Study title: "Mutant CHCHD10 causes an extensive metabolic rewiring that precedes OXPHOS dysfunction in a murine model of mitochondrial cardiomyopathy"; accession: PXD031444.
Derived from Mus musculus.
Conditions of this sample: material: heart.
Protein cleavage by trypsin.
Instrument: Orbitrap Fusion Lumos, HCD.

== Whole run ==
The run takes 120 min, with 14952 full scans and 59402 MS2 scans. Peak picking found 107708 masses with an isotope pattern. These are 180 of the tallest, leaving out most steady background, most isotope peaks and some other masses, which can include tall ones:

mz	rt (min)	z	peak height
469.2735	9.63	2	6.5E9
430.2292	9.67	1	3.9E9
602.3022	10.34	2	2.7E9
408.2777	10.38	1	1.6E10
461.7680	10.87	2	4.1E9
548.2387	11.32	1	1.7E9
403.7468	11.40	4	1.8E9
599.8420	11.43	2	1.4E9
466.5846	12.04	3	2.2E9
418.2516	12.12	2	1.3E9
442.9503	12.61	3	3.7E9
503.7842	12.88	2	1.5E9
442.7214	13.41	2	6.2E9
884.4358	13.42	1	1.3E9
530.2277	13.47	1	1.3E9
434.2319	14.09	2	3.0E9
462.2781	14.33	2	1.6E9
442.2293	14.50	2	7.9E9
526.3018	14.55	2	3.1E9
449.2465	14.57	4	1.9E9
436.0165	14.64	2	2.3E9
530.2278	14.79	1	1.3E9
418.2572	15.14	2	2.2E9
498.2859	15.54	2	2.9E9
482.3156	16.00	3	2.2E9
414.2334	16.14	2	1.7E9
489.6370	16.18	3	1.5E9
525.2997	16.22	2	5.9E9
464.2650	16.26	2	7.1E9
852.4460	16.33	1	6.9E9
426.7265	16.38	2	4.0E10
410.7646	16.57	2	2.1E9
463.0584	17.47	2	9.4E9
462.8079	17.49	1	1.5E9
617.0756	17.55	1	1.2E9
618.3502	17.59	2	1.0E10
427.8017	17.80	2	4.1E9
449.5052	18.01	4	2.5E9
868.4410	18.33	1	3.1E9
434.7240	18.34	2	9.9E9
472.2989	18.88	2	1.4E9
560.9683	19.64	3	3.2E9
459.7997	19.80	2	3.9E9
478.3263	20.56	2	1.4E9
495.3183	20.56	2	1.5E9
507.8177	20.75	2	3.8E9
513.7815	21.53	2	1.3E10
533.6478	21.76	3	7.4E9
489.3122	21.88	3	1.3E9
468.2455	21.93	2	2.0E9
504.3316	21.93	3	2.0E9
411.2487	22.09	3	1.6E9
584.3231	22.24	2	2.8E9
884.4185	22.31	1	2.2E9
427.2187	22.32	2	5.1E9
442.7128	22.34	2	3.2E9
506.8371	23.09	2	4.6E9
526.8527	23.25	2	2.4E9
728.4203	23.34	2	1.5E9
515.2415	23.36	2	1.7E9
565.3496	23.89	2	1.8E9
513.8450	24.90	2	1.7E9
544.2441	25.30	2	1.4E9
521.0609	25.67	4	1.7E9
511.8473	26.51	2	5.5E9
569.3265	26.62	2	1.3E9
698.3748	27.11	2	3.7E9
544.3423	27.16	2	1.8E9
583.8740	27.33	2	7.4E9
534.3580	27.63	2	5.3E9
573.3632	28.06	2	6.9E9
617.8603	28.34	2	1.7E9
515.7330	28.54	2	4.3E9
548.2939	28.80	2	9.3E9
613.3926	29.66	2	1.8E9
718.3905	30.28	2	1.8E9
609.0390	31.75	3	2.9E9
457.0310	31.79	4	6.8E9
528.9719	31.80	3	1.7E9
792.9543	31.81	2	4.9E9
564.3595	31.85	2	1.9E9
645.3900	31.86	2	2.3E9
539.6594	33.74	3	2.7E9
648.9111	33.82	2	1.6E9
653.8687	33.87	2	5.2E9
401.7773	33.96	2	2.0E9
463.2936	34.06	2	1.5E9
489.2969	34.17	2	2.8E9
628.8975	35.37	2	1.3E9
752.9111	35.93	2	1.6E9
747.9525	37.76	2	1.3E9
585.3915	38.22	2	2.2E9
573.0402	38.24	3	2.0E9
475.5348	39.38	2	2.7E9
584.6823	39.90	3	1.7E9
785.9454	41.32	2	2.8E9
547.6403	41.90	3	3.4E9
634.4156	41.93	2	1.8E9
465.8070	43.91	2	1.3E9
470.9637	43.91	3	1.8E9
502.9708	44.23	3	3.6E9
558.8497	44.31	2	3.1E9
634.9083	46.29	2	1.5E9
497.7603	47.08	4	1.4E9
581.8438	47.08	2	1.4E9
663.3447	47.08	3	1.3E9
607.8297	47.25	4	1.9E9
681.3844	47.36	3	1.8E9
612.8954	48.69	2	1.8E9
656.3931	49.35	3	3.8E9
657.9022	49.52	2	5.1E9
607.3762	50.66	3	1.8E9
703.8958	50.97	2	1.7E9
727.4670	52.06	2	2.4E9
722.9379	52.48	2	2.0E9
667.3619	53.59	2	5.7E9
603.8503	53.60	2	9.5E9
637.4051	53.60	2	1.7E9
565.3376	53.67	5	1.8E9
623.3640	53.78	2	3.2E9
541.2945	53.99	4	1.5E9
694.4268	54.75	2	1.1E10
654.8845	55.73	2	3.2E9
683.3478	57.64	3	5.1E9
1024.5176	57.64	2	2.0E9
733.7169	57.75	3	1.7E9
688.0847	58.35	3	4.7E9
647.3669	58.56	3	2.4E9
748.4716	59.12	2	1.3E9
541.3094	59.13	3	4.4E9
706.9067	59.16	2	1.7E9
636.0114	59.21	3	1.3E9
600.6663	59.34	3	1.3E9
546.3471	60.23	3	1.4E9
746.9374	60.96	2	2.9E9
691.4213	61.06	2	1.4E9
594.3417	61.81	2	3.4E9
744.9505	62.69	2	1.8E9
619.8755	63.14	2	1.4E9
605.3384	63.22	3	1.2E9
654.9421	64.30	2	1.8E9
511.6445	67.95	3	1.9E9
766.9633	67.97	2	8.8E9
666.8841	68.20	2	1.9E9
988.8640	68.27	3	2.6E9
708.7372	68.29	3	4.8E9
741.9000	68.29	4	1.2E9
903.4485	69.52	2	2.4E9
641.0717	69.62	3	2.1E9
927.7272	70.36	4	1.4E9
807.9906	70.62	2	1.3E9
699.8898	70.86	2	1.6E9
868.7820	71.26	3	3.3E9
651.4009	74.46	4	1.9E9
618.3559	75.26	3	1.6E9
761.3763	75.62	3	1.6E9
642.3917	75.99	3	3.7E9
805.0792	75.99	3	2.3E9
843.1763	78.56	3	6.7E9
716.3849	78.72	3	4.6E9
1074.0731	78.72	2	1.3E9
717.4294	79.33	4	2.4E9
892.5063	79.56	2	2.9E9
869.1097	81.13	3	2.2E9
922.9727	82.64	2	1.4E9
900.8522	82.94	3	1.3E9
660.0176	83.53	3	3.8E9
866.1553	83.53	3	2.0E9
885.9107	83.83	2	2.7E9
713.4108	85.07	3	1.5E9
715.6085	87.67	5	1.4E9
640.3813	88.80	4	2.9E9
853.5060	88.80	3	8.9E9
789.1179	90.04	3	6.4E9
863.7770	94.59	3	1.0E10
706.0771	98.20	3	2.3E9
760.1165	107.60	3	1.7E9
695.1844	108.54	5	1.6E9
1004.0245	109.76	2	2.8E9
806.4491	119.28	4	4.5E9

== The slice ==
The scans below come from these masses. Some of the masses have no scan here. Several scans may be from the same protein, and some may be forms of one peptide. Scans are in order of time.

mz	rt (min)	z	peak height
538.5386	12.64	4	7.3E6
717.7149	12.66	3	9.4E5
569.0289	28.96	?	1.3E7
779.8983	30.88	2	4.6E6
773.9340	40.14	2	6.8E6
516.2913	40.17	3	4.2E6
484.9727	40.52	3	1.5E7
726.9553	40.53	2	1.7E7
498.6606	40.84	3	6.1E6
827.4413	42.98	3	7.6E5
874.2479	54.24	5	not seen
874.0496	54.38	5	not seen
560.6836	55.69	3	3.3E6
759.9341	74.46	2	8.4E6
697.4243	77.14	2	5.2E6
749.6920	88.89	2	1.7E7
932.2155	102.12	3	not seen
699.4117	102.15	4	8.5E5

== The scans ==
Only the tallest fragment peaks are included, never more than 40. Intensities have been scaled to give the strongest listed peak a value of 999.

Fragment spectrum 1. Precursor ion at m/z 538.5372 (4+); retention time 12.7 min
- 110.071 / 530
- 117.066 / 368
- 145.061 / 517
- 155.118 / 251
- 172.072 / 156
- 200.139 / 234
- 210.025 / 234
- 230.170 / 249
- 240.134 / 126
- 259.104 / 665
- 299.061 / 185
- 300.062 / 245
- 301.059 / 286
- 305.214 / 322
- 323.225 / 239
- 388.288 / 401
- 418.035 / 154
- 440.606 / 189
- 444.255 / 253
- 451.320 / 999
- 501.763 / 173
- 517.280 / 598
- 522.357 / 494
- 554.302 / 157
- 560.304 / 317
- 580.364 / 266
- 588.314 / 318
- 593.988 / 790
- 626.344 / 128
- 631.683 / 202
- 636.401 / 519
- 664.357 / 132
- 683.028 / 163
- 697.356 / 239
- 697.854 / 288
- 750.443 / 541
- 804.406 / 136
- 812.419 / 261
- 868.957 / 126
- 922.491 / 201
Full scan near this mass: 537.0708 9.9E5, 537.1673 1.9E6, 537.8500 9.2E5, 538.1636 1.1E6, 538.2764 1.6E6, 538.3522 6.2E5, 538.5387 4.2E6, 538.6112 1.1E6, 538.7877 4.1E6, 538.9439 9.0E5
Hits: {"SGNLTEDDK(tmtpro)HNNAK(tmtpro)": 0.99}
From: Plastin-3 (Pls3, Q99K51)
Fragment annotation: 110.07 is imm. H | 117.07 is a2 | 145.06 is b2 | 172.07 is int. GN | 259.10 is b3 | 305.21 is cleaved tag | 440.61 is y6^3+ | 444.26 is y5^2+ | 451.32 is y1 | 522.36 is y2 | 560.30 is y9^3+ | 593.99 is y10^3+ | 631.68 is y11^3+ | 636.40 is y3 | 750.44 is y4

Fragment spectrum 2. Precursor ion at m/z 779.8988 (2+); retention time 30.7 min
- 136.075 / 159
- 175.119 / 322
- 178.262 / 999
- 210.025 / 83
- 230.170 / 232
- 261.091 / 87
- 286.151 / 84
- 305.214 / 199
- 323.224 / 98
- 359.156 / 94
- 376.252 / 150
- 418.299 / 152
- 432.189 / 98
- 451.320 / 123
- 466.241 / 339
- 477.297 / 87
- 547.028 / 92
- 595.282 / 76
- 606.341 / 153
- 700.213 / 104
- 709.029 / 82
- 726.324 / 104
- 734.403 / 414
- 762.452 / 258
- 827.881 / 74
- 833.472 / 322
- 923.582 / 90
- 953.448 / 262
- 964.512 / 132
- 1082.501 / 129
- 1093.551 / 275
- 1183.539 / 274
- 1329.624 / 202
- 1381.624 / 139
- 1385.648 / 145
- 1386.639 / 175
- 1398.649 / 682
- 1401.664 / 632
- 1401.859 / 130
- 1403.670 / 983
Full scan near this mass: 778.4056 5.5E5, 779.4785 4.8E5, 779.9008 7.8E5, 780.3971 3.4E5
Hits: {"(tmtpro)-ATEQVMEYQR": 0.99}
From: DnaJ homolog subfamily C member 28 (Dnajc28, Q8VCE1)
Fragment annotation: 136.08 is imm. Y | 175.12 is y1 | 286.15 is y2-17 | 305.21 is cleaved tag | 359.16 is int. TEQ | 376.25 is b1 | 466.24 is y3 | 477.30 is b2 | 595.28 is y4 | 606.34 is b3 | 726.32 is y5 | 734.40 is b4 | 833.47 is b5 | 953.45 is y7 | 964.51 is b6 | 1082.50 is y8 | 1093.55 is b7 | 1183.54 is y9

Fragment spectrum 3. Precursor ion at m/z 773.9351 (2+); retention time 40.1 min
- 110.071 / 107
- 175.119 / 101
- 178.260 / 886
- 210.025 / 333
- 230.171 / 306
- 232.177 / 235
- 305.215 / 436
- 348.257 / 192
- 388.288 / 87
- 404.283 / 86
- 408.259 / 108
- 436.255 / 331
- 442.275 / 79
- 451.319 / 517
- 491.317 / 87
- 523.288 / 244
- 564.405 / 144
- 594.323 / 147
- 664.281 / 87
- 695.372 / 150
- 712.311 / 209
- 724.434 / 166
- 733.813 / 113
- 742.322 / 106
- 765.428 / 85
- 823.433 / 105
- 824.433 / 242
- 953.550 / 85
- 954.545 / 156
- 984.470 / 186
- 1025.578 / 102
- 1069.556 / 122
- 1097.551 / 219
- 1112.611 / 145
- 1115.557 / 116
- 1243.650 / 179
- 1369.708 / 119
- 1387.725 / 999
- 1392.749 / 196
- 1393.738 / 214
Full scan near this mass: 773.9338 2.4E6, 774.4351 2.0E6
Hits: {"(tmtpro)-MSATQC(cam)LK(tmtpro)": 0.99}
From: Myosin light chain kinase 3 (Mylk3, Q3UIZ8)
Fragment annotation: 305.22 is cleaved tag | 408.26 is a1 | 436.26 is b1 | 451.32 is y1 | 523.29 is b2 | 564.41 is y2 | 594.32 is b3 | 695.37 is b4 | 724.43 is y3 | 765.43 is prec-17^2+ | 823.43 is b5 | 953.55 is y5

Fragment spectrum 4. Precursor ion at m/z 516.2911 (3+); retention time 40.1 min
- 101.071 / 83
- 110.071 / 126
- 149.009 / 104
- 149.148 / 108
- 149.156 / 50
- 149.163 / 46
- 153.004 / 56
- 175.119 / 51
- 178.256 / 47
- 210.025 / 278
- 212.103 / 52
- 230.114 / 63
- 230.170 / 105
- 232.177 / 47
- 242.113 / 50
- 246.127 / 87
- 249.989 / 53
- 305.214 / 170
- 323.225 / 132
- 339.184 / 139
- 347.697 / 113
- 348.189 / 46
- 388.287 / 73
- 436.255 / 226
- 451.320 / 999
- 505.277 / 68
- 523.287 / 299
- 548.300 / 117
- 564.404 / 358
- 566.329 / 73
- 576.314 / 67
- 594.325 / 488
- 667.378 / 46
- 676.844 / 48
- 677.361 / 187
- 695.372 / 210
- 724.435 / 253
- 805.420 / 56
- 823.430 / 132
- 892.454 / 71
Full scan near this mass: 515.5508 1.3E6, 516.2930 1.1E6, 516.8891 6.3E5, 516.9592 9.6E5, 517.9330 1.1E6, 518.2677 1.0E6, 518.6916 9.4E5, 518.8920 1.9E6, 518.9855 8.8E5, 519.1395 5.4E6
The same neutral mass as scan 3, at another charge and at about the same time. Recurring here: scan 3's b1, b2, b3, b4, b5, y1, y2 and y3.
Hits: {"(tmtpro)-MSATQC(cam)LK(tmtpro)": 0.99}
From: Myosin light chain kinase 3 (Mylk3, Q3UIZ8)
Fragment annotation: 101.07 is imm. Q | 212.10 is int. TQ-18 | 230.11 is int. TQ | 305.21 is cleaved tag | 436.26 is b1 | 451.32 is y1 | 505.28 is b2-18 | 523.29 is b2 | 564.40 is y2 | 566.33 is a3 | 576.31 is b3-18 | 594.33 is b3 | 667.38 is a4 | 677.36 is b4-18 | 695.37 is b4 | 724.44 is y3 | 805.42 is b5-18 | 823.43 is b5

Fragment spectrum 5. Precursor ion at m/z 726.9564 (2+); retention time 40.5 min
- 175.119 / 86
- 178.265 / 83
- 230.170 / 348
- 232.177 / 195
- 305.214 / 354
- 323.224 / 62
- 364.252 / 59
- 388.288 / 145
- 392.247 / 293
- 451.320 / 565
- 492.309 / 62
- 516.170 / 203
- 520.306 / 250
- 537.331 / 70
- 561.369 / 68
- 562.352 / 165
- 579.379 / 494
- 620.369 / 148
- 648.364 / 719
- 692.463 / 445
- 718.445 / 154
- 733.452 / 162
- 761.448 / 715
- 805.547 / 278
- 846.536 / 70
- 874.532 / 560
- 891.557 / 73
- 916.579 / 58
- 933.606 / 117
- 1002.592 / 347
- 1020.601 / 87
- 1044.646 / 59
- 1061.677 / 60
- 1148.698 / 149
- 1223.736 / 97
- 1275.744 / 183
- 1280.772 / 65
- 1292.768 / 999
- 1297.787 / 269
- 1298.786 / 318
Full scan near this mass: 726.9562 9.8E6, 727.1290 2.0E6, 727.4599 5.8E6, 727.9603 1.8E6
Hits: {"(tmtpro)-SQQLLQK(tmtpro)": 0.99}
From: Myosin light chain kinase 3 (Mylk3, Q3UIZ8)
Fragment annotation: 305.21 is cleaved tag | 364.25 is a1 | 392.25 is b1 | 451.32 is y1 | 492.31 is a2 | 520.31 is b2 | 561.37 is y2-18 | 562.35 is y2-17 | 579.38 is y2 | 620.37 is a3 | 648.36 is b3 | 692.46 is y3 | 718.45 is prec-17^2+ | 733.45 is a4 | 761.45 is b4 | 805.55 is y4 | 846.54 is a5 | 874.53 is b5 | 916.58 is y5-17 | 933.61 is y5 | 1002.59 is b6 | 1044.65 is y6-17

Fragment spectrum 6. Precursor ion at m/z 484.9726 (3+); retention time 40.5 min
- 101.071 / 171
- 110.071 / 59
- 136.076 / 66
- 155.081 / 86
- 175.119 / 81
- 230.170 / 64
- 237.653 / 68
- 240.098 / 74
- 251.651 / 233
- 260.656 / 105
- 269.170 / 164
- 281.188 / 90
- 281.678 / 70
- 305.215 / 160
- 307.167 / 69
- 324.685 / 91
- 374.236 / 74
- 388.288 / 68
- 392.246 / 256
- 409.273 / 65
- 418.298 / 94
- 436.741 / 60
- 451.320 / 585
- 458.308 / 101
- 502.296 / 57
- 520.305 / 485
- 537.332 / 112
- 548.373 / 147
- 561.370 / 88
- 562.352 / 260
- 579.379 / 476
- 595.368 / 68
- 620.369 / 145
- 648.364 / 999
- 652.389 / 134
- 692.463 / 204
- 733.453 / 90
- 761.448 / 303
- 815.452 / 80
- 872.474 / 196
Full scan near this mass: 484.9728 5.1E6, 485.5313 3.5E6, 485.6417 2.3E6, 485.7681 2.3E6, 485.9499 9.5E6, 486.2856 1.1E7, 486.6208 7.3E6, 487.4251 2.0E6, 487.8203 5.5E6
The same neutral mass as scan 5, in a different charge state and at about the same time. The peaks in common include that scan's b1, b2, b3, b4, y1, y2 and y3.
Hits: {"(tmtpro)-SQQLLQK(tmtpro)": 0.99}
From: Myosin light chain kinase 3 (Mylk3, Q3UIZ8)
Fragment annotation: 101.07 is imm. Q | 281.68 is y2-17^2+ | 305.22 is cleaved tag | 392.25 is b1 | 451.32 is y1 | 502.30 is b2-18 | 520.31 is b2 | 561.37 is y2-18 | 562.35 is y2-17 | 579.38 is y2 | 620.37 is a3 | 648.36 is b3 | 692.46 is y3 | 733.45 is a4 | 761.45 is b4

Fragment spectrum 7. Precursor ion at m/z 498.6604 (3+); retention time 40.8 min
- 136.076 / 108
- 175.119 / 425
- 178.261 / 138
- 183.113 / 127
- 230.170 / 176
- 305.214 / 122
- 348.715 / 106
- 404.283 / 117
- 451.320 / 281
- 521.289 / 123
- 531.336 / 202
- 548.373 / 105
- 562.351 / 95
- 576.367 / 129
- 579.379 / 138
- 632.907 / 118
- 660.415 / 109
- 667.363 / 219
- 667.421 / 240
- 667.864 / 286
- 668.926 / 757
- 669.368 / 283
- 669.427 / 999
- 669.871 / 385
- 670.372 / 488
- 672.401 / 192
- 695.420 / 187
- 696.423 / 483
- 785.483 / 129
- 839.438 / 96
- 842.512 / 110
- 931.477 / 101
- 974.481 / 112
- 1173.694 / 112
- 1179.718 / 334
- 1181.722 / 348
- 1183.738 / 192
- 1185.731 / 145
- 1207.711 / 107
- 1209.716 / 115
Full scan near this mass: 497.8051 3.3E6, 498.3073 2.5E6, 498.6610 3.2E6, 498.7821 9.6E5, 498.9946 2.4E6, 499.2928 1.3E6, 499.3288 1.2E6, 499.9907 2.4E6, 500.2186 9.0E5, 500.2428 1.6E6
Hits: {"(tmtpro)-VREIIQK(tmtpro)": 0.60}
From: Plastin-3 (Pls3, Q99K51), if the peptide is right
Fragment annotation: 305.21 is cleaved tag | 404.28 is b1 | 451.32 is y1 | 562.35 is y2-17 | 579.38 is y2 | 672.40 is b3-17 | 785.48 is b4-17

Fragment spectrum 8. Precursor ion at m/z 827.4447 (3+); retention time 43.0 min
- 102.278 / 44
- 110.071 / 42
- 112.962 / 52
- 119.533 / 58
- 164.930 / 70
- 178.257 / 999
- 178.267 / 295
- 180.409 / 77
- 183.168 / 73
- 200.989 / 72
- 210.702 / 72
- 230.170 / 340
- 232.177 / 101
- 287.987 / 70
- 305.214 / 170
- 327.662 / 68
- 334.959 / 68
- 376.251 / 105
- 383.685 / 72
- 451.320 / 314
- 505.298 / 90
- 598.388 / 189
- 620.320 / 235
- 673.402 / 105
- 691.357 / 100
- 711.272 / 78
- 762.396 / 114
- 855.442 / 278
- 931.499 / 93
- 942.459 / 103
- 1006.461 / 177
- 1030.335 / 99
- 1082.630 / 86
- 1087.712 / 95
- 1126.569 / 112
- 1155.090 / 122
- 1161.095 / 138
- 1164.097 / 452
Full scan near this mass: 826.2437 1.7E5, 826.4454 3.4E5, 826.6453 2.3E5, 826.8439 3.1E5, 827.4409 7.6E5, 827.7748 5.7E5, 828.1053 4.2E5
Hits: {"(tmtpro)-AEDAAEDEEEGK(tmtpro)FK(tmtpro)": 0.90}
From: DnaJ homolog subfamily C member 28 (Dnajc28, Q8VCE1)
Fragment annotation: 305.21 is cleaved tag | 376.25 is b1 | 451.32 is y1 | 505.30 is b2 | 598.39 is y2 | 620.32 is b3 | 673.40 is y6^2+ | 691.36 is b4 | 762.40 is b5 | 1006.46 is b7 | 1087.71 is y4

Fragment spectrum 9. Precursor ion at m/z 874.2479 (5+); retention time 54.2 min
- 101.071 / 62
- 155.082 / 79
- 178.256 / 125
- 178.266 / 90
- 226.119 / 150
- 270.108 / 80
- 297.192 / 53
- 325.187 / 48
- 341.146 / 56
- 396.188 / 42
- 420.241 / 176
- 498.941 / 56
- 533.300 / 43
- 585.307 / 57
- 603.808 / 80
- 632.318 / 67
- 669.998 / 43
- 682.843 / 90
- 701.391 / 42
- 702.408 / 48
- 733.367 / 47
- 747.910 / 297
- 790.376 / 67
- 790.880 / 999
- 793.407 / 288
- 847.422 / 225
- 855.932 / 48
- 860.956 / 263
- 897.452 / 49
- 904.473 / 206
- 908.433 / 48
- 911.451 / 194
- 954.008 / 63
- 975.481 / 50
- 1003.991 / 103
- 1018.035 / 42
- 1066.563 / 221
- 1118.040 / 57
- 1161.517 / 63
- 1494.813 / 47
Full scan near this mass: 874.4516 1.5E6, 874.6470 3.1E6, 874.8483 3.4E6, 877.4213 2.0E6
Hits: {"(tmtpro)-DWRDETVGTTDLQQGIDPGAVSPEPGK(tmtpro)DHAAQGPGR isolated at M+1": 0.99}
From: Myosin light chain kinase 3 (Mylk3, Q3UIZ8)
Fragment annotation: 101.07 is imm. Q | 155.08 is int. PG | 226.12 is int. PGA | 270.11 is int. DPG | 325.19 is int. PGAV | 341.15 is int. DPGA | 420.24 is b1 | 498.94 is y12^3+ | 585.31 is y6 | 603.81 is b7^2+ | 632.32 is b8^2+ | 682.84 is b9^2+ | 702.41 is int. PGK(tmtpro)D | 733.37 is b10^2+ | 747.91 is y12^2+ | 790.88 is b11^2+ | 793.41 is y8 | 847.42 is b12^2+ | 860.96 is y14^2+ | 904.47 is y15^2+ | 908.43 is y9 | 911.45 is b13^2+ | 954.01 is y16^2+ | 975.48 is b14^2+ | 1003.99 is b15^2+ | 1018.04 is y18^2+ | 1066.56 is y19^2+ | 1118.04 is b17^2+ | 1494.81 is y12

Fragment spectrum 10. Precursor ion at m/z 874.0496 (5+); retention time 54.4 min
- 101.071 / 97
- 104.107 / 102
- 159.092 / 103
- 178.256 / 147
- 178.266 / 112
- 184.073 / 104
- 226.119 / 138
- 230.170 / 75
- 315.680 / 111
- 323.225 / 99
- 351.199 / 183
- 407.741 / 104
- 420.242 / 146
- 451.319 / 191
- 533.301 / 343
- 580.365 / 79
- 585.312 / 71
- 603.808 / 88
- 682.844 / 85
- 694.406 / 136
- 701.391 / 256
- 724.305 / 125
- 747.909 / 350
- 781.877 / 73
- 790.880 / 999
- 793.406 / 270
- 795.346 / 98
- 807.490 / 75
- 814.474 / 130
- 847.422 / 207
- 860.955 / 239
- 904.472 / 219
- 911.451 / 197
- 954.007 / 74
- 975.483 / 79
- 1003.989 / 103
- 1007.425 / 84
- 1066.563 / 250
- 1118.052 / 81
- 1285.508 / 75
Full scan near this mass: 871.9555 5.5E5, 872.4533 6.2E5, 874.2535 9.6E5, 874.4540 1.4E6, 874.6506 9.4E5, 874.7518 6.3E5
Hits: {"(tmtpro)-DWRDETVGTTDLQQGIDPGAVSPEPGK(tmtpro)DHAAQGPGR": 0.90}
From: Myosin light chain kinase 3 (Mylk3, Q3UIZ8)
Fragment annotation: 101.07 is imm. Q | 159.09 is imm. W | 226.12 is int. PGA | 420.24 is b1 | 585.31 is y6 | 603.81 is b7^2+ | 682.84 is b9^2+ | 747.91 is y12^2+ | 781.88 is b11-18^2+ | 790.88 is b11^2+ | 793.41 is y8 | 847.42 is b12^2+ | 860.96 is y14^2+ | 904.47 is y15^2+ | 911.45 is b13^2+ | 954.01 is y16^2+ | 975.48 is b14^2+ | 1003.99 is b15^2+ | 1066.56 is y19^2+ | 1118.05 is b17^2+

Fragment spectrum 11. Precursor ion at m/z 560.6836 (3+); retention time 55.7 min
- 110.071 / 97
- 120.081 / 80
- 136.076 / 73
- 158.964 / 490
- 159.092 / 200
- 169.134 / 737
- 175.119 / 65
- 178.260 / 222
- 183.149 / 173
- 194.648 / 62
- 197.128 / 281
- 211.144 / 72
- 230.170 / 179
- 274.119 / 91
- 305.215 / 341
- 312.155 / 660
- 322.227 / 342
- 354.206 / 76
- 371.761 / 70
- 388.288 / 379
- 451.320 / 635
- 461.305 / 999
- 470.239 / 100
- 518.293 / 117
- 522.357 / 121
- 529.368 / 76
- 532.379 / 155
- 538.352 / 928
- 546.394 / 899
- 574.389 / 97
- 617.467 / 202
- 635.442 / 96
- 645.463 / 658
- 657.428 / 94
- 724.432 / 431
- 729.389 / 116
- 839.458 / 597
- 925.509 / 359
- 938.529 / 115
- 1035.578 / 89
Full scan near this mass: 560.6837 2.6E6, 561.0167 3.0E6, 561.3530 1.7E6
Hits: {"IK(tmtpro)VPVDWSK(tmtpro)": 0.99}
From: Plastin-3 (Pls3, Q99K51)
Fragment annotation: 159.09 is imm. W | 169.13 is int. VP-28 | 197.13 is int. VP | 274.12 is int. WS | 305.22 is cleaved tag | 312.16 is int. PVD | 354.21 is y3-17^2+ | 371.76 is b4^2+ | 451.32 is y1 | 518.29 is y6^2+ | 529.37 is b2-17 | 532.38 is int. K(tmtpro)V | 538.35 is y2 | 546.39 is b2 | 617.47 is a3 | 645.46 is b3 | 724.43 is y3 | 839.46 is y4 | 938.53 is y5 | 1035.58 is y6

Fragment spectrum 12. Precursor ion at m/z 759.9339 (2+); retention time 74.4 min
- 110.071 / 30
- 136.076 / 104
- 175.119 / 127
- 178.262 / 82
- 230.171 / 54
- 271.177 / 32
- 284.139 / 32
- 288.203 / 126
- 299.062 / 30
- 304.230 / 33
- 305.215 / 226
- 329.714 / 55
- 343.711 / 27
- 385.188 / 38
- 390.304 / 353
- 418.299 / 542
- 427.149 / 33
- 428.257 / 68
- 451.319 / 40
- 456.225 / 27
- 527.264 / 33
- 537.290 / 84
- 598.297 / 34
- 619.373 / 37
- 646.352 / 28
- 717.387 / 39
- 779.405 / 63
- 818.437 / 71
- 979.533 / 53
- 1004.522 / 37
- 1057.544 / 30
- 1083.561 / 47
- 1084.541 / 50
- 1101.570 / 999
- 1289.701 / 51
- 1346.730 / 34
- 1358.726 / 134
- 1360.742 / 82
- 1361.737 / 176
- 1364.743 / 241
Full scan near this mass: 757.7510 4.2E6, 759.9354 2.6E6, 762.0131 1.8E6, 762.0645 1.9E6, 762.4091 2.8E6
Hits: {"(tmtpro)-IPWTAAASELR": 0.99}
From: SRA stem-loop-interacting RNA-binding protein, mitochondrial (Slirp, Q9D8T7)
Fragment annotation: 175.12 is y1 | 271.18 is y2-17 | 284.14 is int. PW | 288.20 is y2 | 305.22 is cleaved tag | 385.19 is int. PWT | 390.30 is a1 | 418.30 is b1 | 456.23 is int. PWTA | 527.26 is int. PWTAA | 598.30 is int. PWTAAA | 646.35 is y6 | 717.39 is y7 | 818.44 is y8 | 1004.52 is y9 | 1083.56 is y10-18 | 1084.54 is y10-17 | 1101.57 is y10

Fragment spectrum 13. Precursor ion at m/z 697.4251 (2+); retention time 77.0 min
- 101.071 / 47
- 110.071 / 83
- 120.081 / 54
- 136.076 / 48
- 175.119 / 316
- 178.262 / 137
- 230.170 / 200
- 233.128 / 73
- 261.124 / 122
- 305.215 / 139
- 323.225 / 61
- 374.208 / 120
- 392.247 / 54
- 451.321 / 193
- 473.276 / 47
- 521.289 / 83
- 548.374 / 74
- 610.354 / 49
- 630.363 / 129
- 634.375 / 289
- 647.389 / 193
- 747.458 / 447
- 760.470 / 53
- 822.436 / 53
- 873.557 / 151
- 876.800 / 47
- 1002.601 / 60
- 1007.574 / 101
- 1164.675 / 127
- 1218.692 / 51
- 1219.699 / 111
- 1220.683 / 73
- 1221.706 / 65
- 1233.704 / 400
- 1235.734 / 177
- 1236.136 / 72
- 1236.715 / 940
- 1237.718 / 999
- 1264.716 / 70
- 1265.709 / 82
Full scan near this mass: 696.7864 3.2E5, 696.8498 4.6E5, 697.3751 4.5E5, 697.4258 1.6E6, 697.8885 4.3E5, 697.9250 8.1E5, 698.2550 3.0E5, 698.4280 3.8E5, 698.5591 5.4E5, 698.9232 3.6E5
Hits: {"(tmtpro)-SELIPYLVR": 0.99}
From: Translation initiation factor eIF2B subunit gamma (Eif2b3, B1AUN2)
Fragment annotation: 136.08 is imm. Y | 175.12 is y1 | 305.22 is cleaved tag | 374.21 is int. IPY | 392.25 is b1 | 473.28 is int. PYLV | 521.29 is b2 | 630.36 is y5-17 | 634.38 is b3 | 647.39 is y5 | 747.46 is b4 | 760.47 is y6 | 873.56 is y7 | 1002.60 is y8 | 1007.57 is b6

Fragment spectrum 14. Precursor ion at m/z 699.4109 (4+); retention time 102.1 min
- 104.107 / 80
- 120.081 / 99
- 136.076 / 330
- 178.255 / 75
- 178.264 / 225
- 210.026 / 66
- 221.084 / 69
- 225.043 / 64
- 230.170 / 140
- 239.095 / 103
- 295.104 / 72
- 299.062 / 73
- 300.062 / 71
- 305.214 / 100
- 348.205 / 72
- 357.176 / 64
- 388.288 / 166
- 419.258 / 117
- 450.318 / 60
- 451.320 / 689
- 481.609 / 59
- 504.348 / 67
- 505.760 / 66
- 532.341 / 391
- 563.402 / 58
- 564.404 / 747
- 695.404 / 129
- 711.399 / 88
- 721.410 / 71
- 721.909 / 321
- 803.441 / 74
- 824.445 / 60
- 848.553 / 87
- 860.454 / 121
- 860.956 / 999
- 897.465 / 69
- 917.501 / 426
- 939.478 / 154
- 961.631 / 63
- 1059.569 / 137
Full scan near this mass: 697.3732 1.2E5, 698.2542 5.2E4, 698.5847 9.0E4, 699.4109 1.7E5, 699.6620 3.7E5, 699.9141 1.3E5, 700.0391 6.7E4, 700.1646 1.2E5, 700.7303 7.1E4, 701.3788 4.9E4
Hits: {"(tmtpro)-NIYEDAK(tmtpro)YDIIGNILK(tmtpro)": 0.99}
From: Neutrophilic granule protein (Ngp, O08692)
Fragment annotation: 136.08 is imm. Y | 305.21 is cleaved tag | 419.26 is b1 | 451.32 is y1 | 504.35 is a2 | 532.34 is b2 | 564.40 is y2 | 695.40 is b3 | 711.40 is int. K(tmtpro)YD | 721.91 is b7^2+ | 803.44 is b8^2+ | 824.45 is b4 | 848.55 is y5 | 860.96 is b9^2+ | 917.50 is b10^2+ | 939.48 is b5 | 961.63 is y6 | 1059.57 is b13^2+

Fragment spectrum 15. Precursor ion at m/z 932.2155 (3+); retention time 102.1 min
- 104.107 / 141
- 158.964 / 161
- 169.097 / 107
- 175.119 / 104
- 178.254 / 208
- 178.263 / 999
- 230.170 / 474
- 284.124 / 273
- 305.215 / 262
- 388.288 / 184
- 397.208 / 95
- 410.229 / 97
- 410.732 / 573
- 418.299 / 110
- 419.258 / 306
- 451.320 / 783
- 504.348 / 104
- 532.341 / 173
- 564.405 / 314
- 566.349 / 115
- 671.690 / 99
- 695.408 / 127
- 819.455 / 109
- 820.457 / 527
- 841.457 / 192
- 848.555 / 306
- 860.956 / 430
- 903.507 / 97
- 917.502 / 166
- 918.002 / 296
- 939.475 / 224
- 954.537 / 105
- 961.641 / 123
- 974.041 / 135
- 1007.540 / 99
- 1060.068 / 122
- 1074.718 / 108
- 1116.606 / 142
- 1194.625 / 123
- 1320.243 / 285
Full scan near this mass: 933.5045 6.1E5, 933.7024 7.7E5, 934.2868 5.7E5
Same neutral mass as scan 14, in a different charge state and at about the same time. Shared peaks include scan 14's b3, b5, b9^2+, b10^2+, y1, y2, y5 and y6.
Hits: {"(tmtpro)-NIYEDAK(tmtpro)YDIIGNILK(tmtpro)": 0.99}
From: Neutrophilic granule protein (Ngp, O08692)
Fragment annotation: 305.22 is cleaved tag | 419.26 is b1 | 451.32 is y1 | 504.35 is a2 | 532.34 is b2 | 564.41 is y2 | 695.41 is b3 | 848.56 is y5 | 860.96 is b9^2+ | 917.50 is b10^2+ | 918.00 is b10^2+ 13C | 939.48 is b5 | 961.64 is y6 | 974.04 is b11^2+ | 1074.72 is y7

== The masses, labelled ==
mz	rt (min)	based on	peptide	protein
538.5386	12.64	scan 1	SGNLTEDDK(tmtpro)HNNAK(tmtpro)	Pls3
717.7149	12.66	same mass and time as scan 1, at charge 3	SGNLTEDDK(tmtpro)HNNAK(tmtpro)	Pls3
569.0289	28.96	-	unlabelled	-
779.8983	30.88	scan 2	(tmtpro)-ATEQVMEYQR	Dnajc28
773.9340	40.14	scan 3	(tmtpro)-MSATQC(cam)LK(tmtpro)	Mylk3
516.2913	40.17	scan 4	(tmtpro)-MSATQC(cam)LK(tmtpro)	Mylk3
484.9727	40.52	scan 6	(tmtpro)-SQQLLQK(tmtpro)	Mylk3
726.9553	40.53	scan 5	(tmtpro)-SQQLLQK(tmtpro)	Mylk3
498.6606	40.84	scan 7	(tmtpro)-VREIIQK(tmtpro) (uncertain)	Pls3, if the peptide is right
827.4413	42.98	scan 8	(tmtpro)-AEDAAEDEEEGK(tmtpro)FK(tmtpro)	Dnajc28
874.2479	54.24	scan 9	(tmtpro)-DWRDETVGTTDLQQGIDPGAVSPEPGK(tmtpro)DHAAQGPGR isolated at M+1	Mylk3
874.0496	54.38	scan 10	(tmtpro)-DWRDETVGTTDLQQGIDPGAVSPEPGK(tmtpro)DHAAQGPGR	Mylk3
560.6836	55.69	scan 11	IK(tmtpro)VPVDWSK(tmtpro)	Pls3
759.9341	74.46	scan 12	(tmtpro)-IPWTAAASELR	Slirp
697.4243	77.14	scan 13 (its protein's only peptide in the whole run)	(tmtpro)-SELIPYLVR	Eif2b3 (rests on one peptide)
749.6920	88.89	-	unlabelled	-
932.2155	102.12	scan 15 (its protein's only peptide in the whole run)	(tmtpro)-NIYEDAK(tmtpro)YDIIGNILK(tmtpro)	Ngp (rests on one peptide)
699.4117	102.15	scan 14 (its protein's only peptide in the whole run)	(tmtpro)-NIYEDAK(tmtpro)YDIIGNILK(tmtpro)	Ngp (rests on one peptide)

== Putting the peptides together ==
- Scans 1 and 11: 2 peptides of Plastin-3 (Pls3, Q99K51). These scans cover residues 436-444 and 574-587 of its 630 residues. Scan 7 may belong here too.
- Scans 2 and 8: 2 peptides of DnaJ homolog subfamily C member 28 (Dnajc28, Q8VCE1). These scans cover residues 114-127 and 162-171 of its 385 residues.
- Scans 3, 4, 5, 6, 9 and 10: 3 peptides of Myosin light chain kinase 3 (Mylk3, Q3UIZ8). These scans cover residues 411-446, 735-742 and 762-768 of its 795 residues.